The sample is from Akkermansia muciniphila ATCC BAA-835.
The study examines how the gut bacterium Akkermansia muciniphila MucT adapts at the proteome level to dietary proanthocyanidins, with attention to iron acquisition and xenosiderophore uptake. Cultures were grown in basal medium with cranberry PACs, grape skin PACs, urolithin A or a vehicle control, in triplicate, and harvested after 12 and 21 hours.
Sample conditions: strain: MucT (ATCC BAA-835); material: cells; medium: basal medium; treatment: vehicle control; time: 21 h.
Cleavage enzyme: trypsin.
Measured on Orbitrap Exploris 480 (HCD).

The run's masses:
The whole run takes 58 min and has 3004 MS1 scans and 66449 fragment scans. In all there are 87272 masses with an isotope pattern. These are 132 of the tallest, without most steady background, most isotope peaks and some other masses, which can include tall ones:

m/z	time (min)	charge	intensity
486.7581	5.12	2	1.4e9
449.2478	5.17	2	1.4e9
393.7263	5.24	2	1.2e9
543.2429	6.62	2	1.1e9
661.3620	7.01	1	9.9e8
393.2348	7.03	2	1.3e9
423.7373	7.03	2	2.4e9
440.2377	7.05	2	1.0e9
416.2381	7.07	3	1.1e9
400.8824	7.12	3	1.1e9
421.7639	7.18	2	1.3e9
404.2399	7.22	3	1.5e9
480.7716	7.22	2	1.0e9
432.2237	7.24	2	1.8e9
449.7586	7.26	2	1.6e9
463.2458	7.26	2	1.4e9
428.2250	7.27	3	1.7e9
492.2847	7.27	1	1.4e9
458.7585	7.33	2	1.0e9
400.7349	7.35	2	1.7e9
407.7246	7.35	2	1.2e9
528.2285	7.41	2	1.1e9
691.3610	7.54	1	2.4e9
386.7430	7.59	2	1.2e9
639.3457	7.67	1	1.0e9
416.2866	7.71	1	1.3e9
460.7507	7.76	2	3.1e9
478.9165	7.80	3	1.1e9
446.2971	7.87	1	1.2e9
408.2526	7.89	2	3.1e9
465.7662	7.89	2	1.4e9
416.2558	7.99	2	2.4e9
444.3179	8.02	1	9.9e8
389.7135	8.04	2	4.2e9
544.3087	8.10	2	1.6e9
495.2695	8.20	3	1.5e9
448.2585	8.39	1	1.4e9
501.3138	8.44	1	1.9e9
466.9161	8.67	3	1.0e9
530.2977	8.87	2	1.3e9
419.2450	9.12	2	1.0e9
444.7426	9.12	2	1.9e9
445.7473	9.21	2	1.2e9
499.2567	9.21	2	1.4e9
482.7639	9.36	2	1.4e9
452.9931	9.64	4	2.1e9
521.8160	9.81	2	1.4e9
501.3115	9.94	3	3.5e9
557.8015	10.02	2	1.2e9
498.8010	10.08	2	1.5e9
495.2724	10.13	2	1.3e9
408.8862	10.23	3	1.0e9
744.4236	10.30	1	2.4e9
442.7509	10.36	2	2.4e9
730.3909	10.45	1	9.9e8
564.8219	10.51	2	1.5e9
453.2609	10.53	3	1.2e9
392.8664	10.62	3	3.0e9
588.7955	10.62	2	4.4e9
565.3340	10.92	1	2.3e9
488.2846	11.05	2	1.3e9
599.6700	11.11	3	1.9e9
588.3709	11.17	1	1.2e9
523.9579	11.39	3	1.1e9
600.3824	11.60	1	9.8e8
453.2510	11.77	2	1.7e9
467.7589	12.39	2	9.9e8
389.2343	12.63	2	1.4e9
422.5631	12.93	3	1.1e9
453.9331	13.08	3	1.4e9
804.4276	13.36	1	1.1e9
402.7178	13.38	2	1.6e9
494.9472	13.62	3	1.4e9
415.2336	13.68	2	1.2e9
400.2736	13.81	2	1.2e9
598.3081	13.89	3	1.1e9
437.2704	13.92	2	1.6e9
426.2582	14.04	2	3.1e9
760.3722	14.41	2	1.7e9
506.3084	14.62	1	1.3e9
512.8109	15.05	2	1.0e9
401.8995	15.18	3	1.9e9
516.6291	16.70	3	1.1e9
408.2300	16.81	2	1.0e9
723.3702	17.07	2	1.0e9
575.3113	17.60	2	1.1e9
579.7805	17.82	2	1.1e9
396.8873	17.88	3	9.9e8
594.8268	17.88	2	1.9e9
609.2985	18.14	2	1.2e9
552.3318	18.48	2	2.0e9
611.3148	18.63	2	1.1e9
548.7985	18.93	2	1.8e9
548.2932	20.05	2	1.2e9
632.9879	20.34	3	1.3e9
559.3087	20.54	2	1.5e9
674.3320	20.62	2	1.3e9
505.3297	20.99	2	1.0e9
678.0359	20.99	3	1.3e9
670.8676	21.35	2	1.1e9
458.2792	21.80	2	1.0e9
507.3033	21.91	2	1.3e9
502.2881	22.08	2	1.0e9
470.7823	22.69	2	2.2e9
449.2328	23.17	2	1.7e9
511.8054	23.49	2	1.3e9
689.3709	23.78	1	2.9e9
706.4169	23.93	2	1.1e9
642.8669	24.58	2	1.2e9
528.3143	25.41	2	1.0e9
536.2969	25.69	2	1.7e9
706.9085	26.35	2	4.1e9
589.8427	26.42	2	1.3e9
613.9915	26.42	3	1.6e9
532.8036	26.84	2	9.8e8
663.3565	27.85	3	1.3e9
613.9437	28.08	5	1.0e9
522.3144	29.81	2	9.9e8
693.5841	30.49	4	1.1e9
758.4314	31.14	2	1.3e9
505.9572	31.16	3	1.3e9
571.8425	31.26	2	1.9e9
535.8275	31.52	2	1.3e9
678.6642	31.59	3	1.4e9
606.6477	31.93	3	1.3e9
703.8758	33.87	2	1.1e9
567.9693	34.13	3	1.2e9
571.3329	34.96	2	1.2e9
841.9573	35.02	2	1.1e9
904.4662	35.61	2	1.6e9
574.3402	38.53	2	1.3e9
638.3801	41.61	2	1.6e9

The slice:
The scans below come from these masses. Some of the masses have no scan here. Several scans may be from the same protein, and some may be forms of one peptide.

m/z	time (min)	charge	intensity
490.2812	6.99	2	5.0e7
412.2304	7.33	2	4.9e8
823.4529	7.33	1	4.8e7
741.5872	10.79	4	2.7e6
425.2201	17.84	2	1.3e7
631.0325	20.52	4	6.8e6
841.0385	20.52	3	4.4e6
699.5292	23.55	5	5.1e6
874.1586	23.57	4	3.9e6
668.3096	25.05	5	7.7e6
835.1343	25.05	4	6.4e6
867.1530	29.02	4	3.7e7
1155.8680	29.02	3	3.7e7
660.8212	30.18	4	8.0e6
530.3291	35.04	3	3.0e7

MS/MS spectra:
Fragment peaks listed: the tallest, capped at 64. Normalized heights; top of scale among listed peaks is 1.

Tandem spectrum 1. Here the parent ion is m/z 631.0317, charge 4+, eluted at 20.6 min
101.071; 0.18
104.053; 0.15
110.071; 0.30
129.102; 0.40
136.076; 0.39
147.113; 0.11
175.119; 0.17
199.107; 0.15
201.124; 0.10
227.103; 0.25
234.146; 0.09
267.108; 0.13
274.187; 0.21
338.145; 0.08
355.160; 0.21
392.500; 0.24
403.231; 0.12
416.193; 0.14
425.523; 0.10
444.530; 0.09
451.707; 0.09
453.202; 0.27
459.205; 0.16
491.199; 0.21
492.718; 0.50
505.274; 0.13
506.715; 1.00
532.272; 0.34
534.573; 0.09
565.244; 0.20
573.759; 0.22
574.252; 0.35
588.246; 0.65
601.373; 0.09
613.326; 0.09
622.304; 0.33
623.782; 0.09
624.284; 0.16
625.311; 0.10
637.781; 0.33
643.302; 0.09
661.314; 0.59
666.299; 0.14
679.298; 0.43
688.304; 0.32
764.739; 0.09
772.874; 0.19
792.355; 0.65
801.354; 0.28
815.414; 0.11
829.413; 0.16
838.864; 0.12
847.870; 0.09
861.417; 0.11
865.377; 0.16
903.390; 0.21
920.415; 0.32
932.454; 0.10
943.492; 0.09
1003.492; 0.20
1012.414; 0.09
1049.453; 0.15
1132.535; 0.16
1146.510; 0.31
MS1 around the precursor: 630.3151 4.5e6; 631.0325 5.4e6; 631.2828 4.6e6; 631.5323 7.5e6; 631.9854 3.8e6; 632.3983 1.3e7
Proposed peptide: HESHPETGHYVTPEQMEEEVR
Reliability: firm
Fragment annotation: 101.071 immonium Q, 104.053 immonium M, 110.071 immonium H, 136.076 immonium Y, 175.119 y1, 199.107 internal TP, 201.124 internal VT, 227.103 internal PE, 267.108 b2, 274.187 y2, 338.145 b9(3+), 355.160 internal PEQ, 392.500 b10(3+), 403.231 y3, 425.523 b11(3+), 451.707 y7-18(2+), 459.205 b12(3+), 491.199 b4, 506.715 b9(2+), 532.272 y4, 534.573 b14(3+), 565.244 y9-17(2+), 573.759 y9(2+), 588.246 b5, 624.284 y10(2+), 637.781 b11(2+), 643.302 y5-18, 661.314 y5, 679.298 b12-18(2+), 688.304 b12(2+), 792.355 y6, 801.354 b14(2+), 865.377 b15(2+), 903.390 y7-17, 920.415 y7, 1012.414 b9, 1049.453 y8, 1146.510 y9
Probably co-isolated: GVPMHKALANEIKEAANNQGSSVR (4+), giving 505.274 y5, 861.417 y8, 932.454 y9, 1003.492 y10, 1132.535 y11

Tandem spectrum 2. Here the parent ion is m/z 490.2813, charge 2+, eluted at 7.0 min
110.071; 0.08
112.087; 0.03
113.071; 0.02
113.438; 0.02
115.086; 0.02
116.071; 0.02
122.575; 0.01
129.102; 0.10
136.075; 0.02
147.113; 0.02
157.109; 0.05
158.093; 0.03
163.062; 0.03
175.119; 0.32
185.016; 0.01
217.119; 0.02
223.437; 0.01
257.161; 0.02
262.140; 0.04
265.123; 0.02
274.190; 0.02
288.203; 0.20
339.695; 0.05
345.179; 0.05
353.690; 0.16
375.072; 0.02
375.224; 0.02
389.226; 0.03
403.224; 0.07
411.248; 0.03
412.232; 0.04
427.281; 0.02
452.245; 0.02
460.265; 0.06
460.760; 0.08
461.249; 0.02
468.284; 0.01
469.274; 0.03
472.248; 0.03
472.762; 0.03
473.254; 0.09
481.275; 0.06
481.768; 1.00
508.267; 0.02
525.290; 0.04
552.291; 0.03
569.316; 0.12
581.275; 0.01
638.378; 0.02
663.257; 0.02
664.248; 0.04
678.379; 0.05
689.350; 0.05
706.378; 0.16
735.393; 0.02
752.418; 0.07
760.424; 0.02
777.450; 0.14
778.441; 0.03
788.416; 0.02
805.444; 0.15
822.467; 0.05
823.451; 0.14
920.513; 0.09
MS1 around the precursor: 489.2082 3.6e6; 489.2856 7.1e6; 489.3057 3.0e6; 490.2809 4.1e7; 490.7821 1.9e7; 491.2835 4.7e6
Proposed peptide: RANINHVR
Reliability: firm
Fragment annotation: 110.071 immonium H, 112.087 immonium R-17, 157.109 y1-18, 158.093 y1-17, 175.119 y1, 257.161 y2-17, 274.190 y2, 345.179 b6-17(2+), 353.690 b6(2+), 403.224 b7(2+), 411.248 y3, 412.232 y7(2+), 481.275 precursor-18(2+), 481.768 precursor-17(2+), 508.267 y4-17, 525.290 y4, 552.291 b5-17, 569.316 b5, 638.378 y5, 678.379 a6, 689.350 b6-17, 706.378 b6, 735.393 y6-17, 752.418 y6, 777.450 a7, 788.416 b7-17, 805.444 b7, 823.451 y7

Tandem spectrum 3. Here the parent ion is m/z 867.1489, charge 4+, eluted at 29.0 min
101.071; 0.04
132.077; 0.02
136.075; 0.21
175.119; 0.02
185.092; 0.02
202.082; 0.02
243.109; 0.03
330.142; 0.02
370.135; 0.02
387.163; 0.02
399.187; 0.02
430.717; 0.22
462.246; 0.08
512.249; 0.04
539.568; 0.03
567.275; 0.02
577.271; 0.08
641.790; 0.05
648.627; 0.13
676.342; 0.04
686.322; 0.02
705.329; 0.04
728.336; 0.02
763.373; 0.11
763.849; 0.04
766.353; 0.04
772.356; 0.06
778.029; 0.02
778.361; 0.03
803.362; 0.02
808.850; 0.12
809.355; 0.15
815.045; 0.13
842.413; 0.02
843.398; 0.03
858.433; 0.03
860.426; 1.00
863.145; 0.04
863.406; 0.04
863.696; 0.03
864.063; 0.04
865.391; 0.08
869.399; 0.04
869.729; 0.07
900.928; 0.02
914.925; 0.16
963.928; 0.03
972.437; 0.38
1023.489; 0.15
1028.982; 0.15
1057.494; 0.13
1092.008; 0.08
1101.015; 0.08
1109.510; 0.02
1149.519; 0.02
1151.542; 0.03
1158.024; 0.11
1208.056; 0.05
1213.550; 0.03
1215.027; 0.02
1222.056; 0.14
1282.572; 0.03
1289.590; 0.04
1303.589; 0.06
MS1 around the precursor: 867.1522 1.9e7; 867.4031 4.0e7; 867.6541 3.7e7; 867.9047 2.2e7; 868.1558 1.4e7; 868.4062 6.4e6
Proposed peptide: DMSRPTHYERNNDIVDLGSNQYPSVDWTR
Reliability: good
Fragment annotation: 101.071 immonium Q, 136.075 immonium Y, 175.119 y1, 185.092 internal PS, 202.082 internal SN, 243.109 internal NQ, 330.142 internal SNQ, 387.163 internal GSNQ, 399.187 internal PSVD, 430.717 y7(2+), 462.246 y3, 512.249 y8(2+), 539.568 b13(3+), 567.275 y9-18(2+), 577.271 y4, 648.627 b16(3+), 676.342 y5, 686.322 b17(3+), 705.329 y12(2+), 763.373 y6, 772.356 b20(3+), 808.850 b13(2+), 809.355 b13(2+)+i, 815.045 b21(3+), 842.413 y7-18, 843.398 y7-17, 860.426 y7, 865.391 b14(2+), 869.399 b22(3+), 869.729 b22(3+)+i, 914.925 b15(2+), 963.928 b16-17(2+), 972.437 b16(2+), 1023.489 y8, 1028.982 b17(2+), 1057.494 b18(2+), 1092.008 b19-18(2+), 1101.015 b19(2+), 1149.519 b20-17(2+), 1151.542 y9, 1158.024 b20(2+), 1213.550 b21-17(2+), 1222.056 b21(2+), 1303.589 b22(2+)

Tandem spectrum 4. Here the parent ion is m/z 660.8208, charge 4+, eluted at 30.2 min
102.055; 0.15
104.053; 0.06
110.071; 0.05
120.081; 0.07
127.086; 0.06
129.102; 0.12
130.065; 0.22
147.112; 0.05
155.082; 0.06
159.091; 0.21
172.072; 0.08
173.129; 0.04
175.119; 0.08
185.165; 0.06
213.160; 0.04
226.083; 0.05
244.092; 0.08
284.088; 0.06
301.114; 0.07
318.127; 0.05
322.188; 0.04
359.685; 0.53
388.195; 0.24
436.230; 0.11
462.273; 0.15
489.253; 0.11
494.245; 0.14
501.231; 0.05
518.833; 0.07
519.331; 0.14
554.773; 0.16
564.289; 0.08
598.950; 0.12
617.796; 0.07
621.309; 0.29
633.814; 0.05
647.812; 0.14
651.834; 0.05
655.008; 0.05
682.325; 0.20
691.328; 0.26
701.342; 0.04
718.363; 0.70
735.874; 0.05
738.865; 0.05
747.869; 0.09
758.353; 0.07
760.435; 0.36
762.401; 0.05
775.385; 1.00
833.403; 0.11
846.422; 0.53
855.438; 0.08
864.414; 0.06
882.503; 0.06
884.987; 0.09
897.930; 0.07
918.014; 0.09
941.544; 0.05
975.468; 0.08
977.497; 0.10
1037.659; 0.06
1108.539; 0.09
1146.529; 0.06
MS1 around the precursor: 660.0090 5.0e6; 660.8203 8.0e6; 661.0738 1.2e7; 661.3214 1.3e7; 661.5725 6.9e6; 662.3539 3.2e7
Proposed peptide: NKNHPC[Propionamide]VIMWSLGNEAGPGQNFR
Reliability: fair
Fragment annotation: 102.055 immonium E, 104.053 immonium M, 110.071 immonium H, 120.081 immonium F, 127.086 internal GP-28, 155.082 internal GP, 159.091 immonium W, 172.072 internal GN, 175.119 y1, 185.165 internal VI-28, 213.160 internal VI, 226.083 internal NE-18, 244.092 internal NE, 301.114 internal GNE, 318.127 internal MW, 322.188 y2, 359.685 y6(2+), 388.195 y7(2+), 436.230 y3, 489.253 b8(2+), 494.245 b4, 554.773 b9(2+), 564.289 y4, 598.950 b15(3+), 621.309 y5, 647.812 b10(2+), 682.325 b11-18(2+), 691.328 b11(2+), 701.342 y6-17, 718.363 y6, 738.865 b12-18(2+), 747.869 b12(2+), 758.353 y7-17, 775.385 y7, 833.403 b14(2+), 846.422 y8, 864.414 b7, 897.930 b15(2+), 975.468 y9, 977.497 b8, 1108.539 b9, 1146.529 y11

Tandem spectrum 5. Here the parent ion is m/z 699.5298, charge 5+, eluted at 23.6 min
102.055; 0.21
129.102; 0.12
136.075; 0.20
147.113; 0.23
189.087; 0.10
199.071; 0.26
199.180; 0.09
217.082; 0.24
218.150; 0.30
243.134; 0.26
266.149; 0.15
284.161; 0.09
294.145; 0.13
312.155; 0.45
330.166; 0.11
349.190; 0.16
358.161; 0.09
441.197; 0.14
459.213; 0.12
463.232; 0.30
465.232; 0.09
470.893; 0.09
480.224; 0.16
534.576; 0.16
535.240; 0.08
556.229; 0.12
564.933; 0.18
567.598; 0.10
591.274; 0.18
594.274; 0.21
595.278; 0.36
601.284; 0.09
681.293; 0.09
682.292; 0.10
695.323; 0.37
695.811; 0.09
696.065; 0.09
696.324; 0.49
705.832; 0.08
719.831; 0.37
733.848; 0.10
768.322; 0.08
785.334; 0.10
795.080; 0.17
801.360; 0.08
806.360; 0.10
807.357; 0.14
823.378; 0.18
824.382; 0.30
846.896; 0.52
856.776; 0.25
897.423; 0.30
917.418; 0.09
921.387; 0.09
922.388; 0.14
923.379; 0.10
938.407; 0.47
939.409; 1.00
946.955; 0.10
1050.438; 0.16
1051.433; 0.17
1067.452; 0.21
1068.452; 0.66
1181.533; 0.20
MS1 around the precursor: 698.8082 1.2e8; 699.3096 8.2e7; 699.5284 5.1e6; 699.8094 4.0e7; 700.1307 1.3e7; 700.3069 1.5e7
Proposed peptide: GVNRHESHPETGHYVTPEQMEEEVRMMKR
Reliability: tentative
Fragment annotation: 102.055 immonium E, 129.102 a2, 136.075 immonium Y, 358.161 internal EEV, 459.213 b8(2+), 480.224 b13(3+), 534.576 b14(3+), 564.933 y13(3+), 567.598 b15(3+), 601.284 b16(3+), 719.831 b13(2+), 733.848 y11(2+), 801.360 b14(2+), 846.896 y13(2+), 897.423 y14(2+), 946.955 y15(2+)
Probably co-isolated: ESLEDQTMNMAK (2+), giving 147.113 y1, 217.082 b2, 218.150 y2, 330.166 b3, 349.190 y3, 463.232 y4, 594.274 y5, 695.323 y6, 823.378 y7, 938.407 y8, 1067.452 y9

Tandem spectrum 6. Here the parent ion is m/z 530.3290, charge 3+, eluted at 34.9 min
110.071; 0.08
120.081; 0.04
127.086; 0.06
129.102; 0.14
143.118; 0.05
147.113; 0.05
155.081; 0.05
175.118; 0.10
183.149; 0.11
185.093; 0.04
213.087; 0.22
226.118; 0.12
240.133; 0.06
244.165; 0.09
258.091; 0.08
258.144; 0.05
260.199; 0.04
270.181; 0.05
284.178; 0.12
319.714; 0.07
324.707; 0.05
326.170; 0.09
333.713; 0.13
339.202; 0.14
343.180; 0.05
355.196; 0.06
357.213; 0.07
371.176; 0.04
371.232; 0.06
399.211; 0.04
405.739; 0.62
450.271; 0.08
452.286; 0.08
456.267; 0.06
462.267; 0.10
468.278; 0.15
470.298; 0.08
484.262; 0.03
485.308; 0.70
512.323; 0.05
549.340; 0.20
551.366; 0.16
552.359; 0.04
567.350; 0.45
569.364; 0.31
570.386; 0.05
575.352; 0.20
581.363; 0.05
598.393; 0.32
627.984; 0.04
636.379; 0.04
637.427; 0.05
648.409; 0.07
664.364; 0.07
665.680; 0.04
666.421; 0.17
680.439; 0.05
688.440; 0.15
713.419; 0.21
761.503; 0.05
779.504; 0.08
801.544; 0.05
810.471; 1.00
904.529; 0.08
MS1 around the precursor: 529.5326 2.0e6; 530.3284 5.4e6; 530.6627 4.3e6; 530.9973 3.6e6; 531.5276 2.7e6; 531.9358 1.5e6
Proposed peptide: EKIVVPIPDIPQLK
Reliability: firm
Fragment annotation: 129.102 y1-18, 147.113 y1, 185.093 internal PD-28, 213.087 internal PD, 226.118 internal PQ, 240.133 b2-18, 258.144 b2, 260.199 y2, 324.707 b6-18(2+), 326.170 internal IPD, 333.713 b6(2+), 339.202 internal IPQ, 357.213 y6(2+), 371.232 b3, 405.739 y7(2+), 452.286 b4-18, 468.278 y4-17, 470.298 b4, 485.308 y4, 569.364 b5, 581.363 y5-17, 598.393 y5, 648.409 b6-18, 664.364 internal PDIPQL, 666.421 b6, 713.419 y6, 779.504 b7, 810.471 y7

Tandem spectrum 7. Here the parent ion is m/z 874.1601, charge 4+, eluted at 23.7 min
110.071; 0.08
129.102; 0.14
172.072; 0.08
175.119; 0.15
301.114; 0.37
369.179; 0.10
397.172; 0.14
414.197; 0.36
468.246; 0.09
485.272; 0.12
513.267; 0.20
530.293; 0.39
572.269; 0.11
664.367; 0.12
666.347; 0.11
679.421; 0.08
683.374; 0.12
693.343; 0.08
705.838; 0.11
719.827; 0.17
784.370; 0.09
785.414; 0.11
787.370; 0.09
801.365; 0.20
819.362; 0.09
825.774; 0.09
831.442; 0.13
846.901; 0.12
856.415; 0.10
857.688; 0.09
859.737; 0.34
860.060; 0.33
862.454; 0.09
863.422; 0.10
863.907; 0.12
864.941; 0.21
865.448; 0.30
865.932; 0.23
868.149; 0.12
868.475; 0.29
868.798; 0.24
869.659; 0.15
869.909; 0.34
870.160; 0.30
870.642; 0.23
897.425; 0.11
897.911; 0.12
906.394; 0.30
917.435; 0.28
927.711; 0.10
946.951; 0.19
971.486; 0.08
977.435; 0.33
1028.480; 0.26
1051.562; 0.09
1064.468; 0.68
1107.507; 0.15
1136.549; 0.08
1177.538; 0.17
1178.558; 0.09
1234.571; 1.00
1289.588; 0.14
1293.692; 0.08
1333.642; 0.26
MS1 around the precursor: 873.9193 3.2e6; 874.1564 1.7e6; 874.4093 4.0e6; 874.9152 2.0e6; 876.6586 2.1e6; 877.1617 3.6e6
Proposed peptide: GVNRHESHPETGHYVTPEQMEEEVRMMKR
Reliability: good
Fragment annotation: 110.071 immonium H, 129.102 a2, 175.119 y1, 572.269 b10(2+), 693.343 b6, 719.827 b13(2+), 784.370 y19(3+), 801.365 b14(2+), 846.901 y13(2+), 859.737 y21(3+), 869.659 precursor-18(4+), 869.909 precursor-17(4+), 870.160 precursor-17(4+)+i, 897.425 y14(2+), 917.435 b8, 946.951 y15(2+), 977.435 y24(3+), 1028.480 y16(2+), 1064.468 b27(3+)

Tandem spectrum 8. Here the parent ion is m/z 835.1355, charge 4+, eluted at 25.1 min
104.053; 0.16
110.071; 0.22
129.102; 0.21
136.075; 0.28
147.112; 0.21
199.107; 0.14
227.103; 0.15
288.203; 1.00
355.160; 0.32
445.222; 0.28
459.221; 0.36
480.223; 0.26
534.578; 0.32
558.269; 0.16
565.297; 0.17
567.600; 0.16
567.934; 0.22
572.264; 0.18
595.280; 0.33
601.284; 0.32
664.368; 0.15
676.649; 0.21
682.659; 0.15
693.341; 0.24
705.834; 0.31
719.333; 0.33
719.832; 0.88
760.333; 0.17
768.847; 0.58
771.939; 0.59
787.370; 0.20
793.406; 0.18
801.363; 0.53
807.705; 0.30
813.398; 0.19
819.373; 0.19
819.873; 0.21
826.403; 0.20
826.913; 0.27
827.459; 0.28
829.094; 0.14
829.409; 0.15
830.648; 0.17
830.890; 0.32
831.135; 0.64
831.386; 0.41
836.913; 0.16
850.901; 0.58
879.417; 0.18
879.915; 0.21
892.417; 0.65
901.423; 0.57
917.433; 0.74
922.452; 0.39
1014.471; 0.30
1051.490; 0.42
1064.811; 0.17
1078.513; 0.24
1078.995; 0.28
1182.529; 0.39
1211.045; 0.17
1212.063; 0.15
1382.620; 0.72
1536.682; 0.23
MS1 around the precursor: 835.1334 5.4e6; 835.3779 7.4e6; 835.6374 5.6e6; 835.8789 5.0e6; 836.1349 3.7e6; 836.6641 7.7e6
Compared with scan 7, the neutral mass is about 156.10 Da lighter. Recurring here: that scan's b6, b8, b10(2+), b13(2+) and b14(2+). Moved by the same mass, divided by the ion's charge: that scan's y13(2+) to 768.847 (y12(2+) here), y14(2+) to 819.373 (y13(2+) here), y21(3+) to 807.705 (y20(3+) here).
Proposed peptide: GVNRHESHPETGHYVTPEQMEEEVRMMK
Reliability: firm
Fragment annotation: 104.053 immonium M, 110.071 immonium H, 129.102 a2, 136.075 immonium Y, 147.112 y1, 199.107 internal TP, 227.103 internal PE, 355.160 internal PEQ, 459.221 b8(2+), 480.223 b13(3+), 534.578 b14(3+), 565.297 y4, 567.600 b15(3+), 567.934 b15(3+)+i, 572.264 b10(2+), 601.284 b16(3+), 664.368 y5, 676.649 b18(3+), 693.341 b6, 719.333 b19(3+), 719.832 b13(2+), 760.333 y12-17(2+), 768.847 y12(2+), 793.406 y6, 801.363 b14(2+), 807.705 y20(3+), 819.373 y13(2+), 819.873 y13(2+)+i, 850.901 b15(2+), 892.417 b16-18(2+), 901.423 b16(2+), 917.433 b8, 922.452 y7, 1051.490 y8, 1182.529 y9, 1211.045 y20(2+), 1536.682 y12

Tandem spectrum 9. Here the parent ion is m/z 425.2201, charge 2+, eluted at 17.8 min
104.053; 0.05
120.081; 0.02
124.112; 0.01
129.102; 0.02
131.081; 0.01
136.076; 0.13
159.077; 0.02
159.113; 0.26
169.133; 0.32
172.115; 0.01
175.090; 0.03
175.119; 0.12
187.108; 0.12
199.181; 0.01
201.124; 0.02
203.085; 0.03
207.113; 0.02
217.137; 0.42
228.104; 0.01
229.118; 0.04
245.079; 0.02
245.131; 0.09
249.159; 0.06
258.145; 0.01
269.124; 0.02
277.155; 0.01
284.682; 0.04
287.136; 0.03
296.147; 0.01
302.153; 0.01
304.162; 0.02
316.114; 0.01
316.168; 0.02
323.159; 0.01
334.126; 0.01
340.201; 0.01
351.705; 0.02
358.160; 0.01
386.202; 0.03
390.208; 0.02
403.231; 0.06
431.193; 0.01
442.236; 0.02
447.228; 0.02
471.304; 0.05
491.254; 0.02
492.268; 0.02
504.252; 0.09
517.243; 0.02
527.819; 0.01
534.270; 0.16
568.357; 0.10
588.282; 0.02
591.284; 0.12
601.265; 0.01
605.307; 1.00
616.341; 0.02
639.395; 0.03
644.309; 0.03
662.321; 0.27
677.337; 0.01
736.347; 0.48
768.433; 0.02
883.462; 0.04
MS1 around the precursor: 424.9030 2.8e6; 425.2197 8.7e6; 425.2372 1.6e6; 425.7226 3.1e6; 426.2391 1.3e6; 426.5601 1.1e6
Proposed peptide: IMAMVER
Reliability: firm
Fragment annotation: 104.053 immonium M, 175.090 internal MA-28, 175.119 y1, 201.124 internal VE-28, 203.085 internal MA, 217.137 a2, 229.118 internal VE, 245.131 b2, 287.136 y2-17, 302.153 internal AMV, 304.162 y2, 316.168 b3, 334.126 internal MAM, 386.202 y3-17, 403.231 y3, 431.193 internal AMVE, 517.243 y4-17, 534.270 y4, 588.282 y5-17, 605.307 y5, 736.347 y6
Probably co-isolated: YLIDEAPPAKR (3+), giving 277.155 b2, 471.304 y4, 568.357 y5, 639.395 y6, 768.433 y7, 883.462 y8

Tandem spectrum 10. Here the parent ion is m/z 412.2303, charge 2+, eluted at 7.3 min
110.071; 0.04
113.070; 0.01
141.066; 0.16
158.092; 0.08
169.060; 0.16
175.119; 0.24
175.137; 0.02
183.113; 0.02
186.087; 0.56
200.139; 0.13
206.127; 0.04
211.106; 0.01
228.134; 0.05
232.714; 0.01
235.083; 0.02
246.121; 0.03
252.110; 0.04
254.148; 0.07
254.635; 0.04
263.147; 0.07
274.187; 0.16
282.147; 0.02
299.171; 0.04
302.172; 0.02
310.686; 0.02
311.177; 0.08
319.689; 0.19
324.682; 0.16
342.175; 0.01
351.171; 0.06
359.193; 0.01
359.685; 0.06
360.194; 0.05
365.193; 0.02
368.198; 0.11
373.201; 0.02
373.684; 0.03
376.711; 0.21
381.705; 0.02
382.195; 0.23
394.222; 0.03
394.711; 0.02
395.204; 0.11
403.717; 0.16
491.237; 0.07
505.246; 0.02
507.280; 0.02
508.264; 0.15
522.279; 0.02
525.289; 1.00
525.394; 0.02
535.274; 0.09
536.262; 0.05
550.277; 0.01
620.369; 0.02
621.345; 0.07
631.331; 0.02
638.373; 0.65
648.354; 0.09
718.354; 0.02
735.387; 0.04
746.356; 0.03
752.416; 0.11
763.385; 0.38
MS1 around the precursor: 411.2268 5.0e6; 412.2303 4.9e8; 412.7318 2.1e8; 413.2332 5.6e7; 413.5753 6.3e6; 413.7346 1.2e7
Relative to scan 2, the neutral mass is about 156.10 Da lighter. Shared peaks include scan 2's y1, y2, y4, y5 and y6. Shifted by that mass: that scan's b6 to 550.277 (b5 here).
Proposed peptide: ANINHVR
Reliability: firm
Fragment annotation: 110.071 immonium H, 158.092 a2, 169.060 b2-17, 175.119 y1, 186.087 b2, 200.139 internal NI-28, 228.134 internal NI, 252.110 internal NH, 254.635 y4-17(2+), 263.147 y4(2+), 274.187 y2, 282.147 b3-17, 299.171 b3, 311.177 y5-17(2+), 319.689 y5(2+), 342.175 internal NIN, 365.193 internal INH, 368.198 y6-17(2+), 376.711 y6(2+), 394.222 y3-17, 395.204 b4-18, 403.717 precursor-17(2+), 507.280 y4-18, 508.264 y4-17, 522.279 a5, 525.289 y4, 550.277 b5, 621.345 y5-17, 631.331 b6-18, 638.373 y5, 735.387 y6-17, 752.416 y6

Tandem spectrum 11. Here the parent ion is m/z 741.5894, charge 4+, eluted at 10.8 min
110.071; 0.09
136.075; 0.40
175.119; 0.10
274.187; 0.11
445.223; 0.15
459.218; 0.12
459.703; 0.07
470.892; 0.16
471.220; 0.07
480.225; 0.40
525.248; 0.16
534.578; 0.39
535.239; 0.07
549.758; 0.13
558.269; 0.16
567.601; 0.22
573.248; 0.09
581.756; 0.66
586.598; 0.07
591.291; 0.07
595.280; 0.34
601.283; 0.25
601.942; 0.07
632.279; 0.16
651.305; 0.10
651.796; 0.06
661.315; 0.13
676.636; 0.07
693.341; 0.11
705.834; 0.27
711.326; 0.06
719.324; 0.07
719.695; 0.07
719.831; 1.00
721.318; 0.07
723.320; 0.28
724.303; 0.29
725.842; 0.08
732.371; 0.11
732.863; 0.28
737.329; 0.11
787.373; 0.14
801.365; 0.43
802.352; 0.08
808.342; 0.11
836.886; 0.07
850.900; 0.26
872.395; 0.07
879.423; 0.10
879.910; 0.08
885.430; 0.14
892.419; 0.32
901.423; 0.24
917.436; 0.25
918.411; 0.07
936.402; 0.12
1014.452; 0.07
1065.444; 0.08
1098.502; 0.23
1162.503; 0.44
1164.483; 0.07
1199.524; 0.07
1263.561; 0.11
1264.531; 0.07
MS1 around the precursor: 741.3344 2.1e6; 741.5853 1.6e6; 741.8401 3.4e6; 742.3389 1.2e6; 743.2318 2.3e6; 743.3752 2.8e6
Against scan 8, this peptide measures about 374.18 Da lighter. The peaks in common include scan 8's b14(2+), b14(3+), b15(2+), b15(3+), b16(2+), b16(3+), b18(3+) and b19(3+). Shifted by that mass, divided by the ion's charge: that scan's y9 to 808.342 (y6 here), y12 to 1162.503 (y9 here), y12(2+) to 581.756 (y9(2+) here), y13(2+) to 632.279 (y10(2+) here).
Proposed peptide: GVNRHESHPETGHYVTPEQM[Oxidation]EEEVR
Reliability: firm
Fragment annotation: 110.071 immonium H, 136.075 immonium Y, 175.119 y1, 274.187 y2, 459.218 b8(2+), 459.703 y7-18(2+), 480.225 b13(3+), 534.578 b14(3+), 549.758 y9-64(2+), 567.601 b15(3+), 573.248 y9-17(2+), 581.756 y9(2+), 601.283 b16(3+), 632.279 y10(2+), 651.305 b12(2+), 661.315 y5, 676.636 b18(3+), 693.341 b6, 711.326 b13-17(2+), 719.324 b19(3+), 719.831 b13(2+), 737.329 precursor-17(4+), 801.365 b14(2+), 808.342 y6, 850.900 b15(2+), 892.419 b16-18(2+), 901.423 b16(2+), 917.436 b8, 918.411 y7-18, 936.402 y7, 1014.452 b18(2+), 1065.444 y8, 1098.502 y9-64, 1162.503 y9, 1263.561 y10

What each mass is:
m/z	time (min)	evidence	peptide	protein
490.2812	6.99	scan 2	RANINHVR	beta-galactosidase (B2UQC2)
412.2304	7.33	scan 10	ANINHVR	beta-galactosidase (B2UQC2)
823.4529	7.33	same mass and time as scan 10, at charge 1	ANINHVR	beta-galactosidase (B2UQC2)
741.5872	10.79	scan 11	GVNRHESHPETGHYVTPEQM[Oxidation]EEEVR	beta-galactosidase (B2UQC2)
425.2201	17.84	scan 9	IMAMVER	beta-galactosidase (B2UQC2)
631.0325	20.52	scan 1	HESHPETGHYVTPEQMEEEVR	beta-galactosidase (B2UQC2)
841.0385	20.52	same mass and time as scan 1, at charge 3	HESHPETGHYVTPEQMEEEVR	beta-galactosidase (B2UQC2)
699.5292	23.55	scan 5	GVNRHESHPETGHYVTPEQMEEEVRMMKR (uncertain)	beta-galactosidase (B2UQC2), if the peptide is right
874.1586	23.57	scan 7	GVNRHESHPETGHYVTPEQMEEEVRMMKR	beta-galactosidase (B2UQC2)
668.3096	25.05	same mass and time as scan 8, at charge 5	GVNRHESHPETGHYVTPEQMEEEVRMMK	beta-galactosidase (B2UQC2)
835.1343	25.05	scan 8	GVNRHESHPETGHYVTPEQMEEEVRMMK	beta-galactosidase (B2UQC2)
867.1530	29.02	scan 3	DMSRPTHYERNNDIVDLGSNQYPSVDWTR	beta-galactosidase (B2UQC2)
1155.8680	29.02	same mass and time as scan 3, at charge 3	DMSRPTHYERNNDIVDLGSNQYPSVDWTR	beta-galactosidase (B2UQC2)
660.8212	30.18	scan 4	NKNHPC[Propionamide]VIMWSLGNEAGPGQNFR (uncertain)	beta-galactosidase (B2UQC2), if the peptide is right
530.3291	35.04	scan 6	EKIVVPIPDIPQLK	beta-galactosidase (B2UQC2)

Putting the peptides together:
- Scans 1, 2, 3, 6, 7, 8, 9, 10 and 11: 9 peptides of beta-galactosidase (Amuc_0824, B2UQC2). These scans cover residues 418-453, 506-512, 545-573 and 730-743 of its 1264 residues. Scans 4 and 5 may belong here too.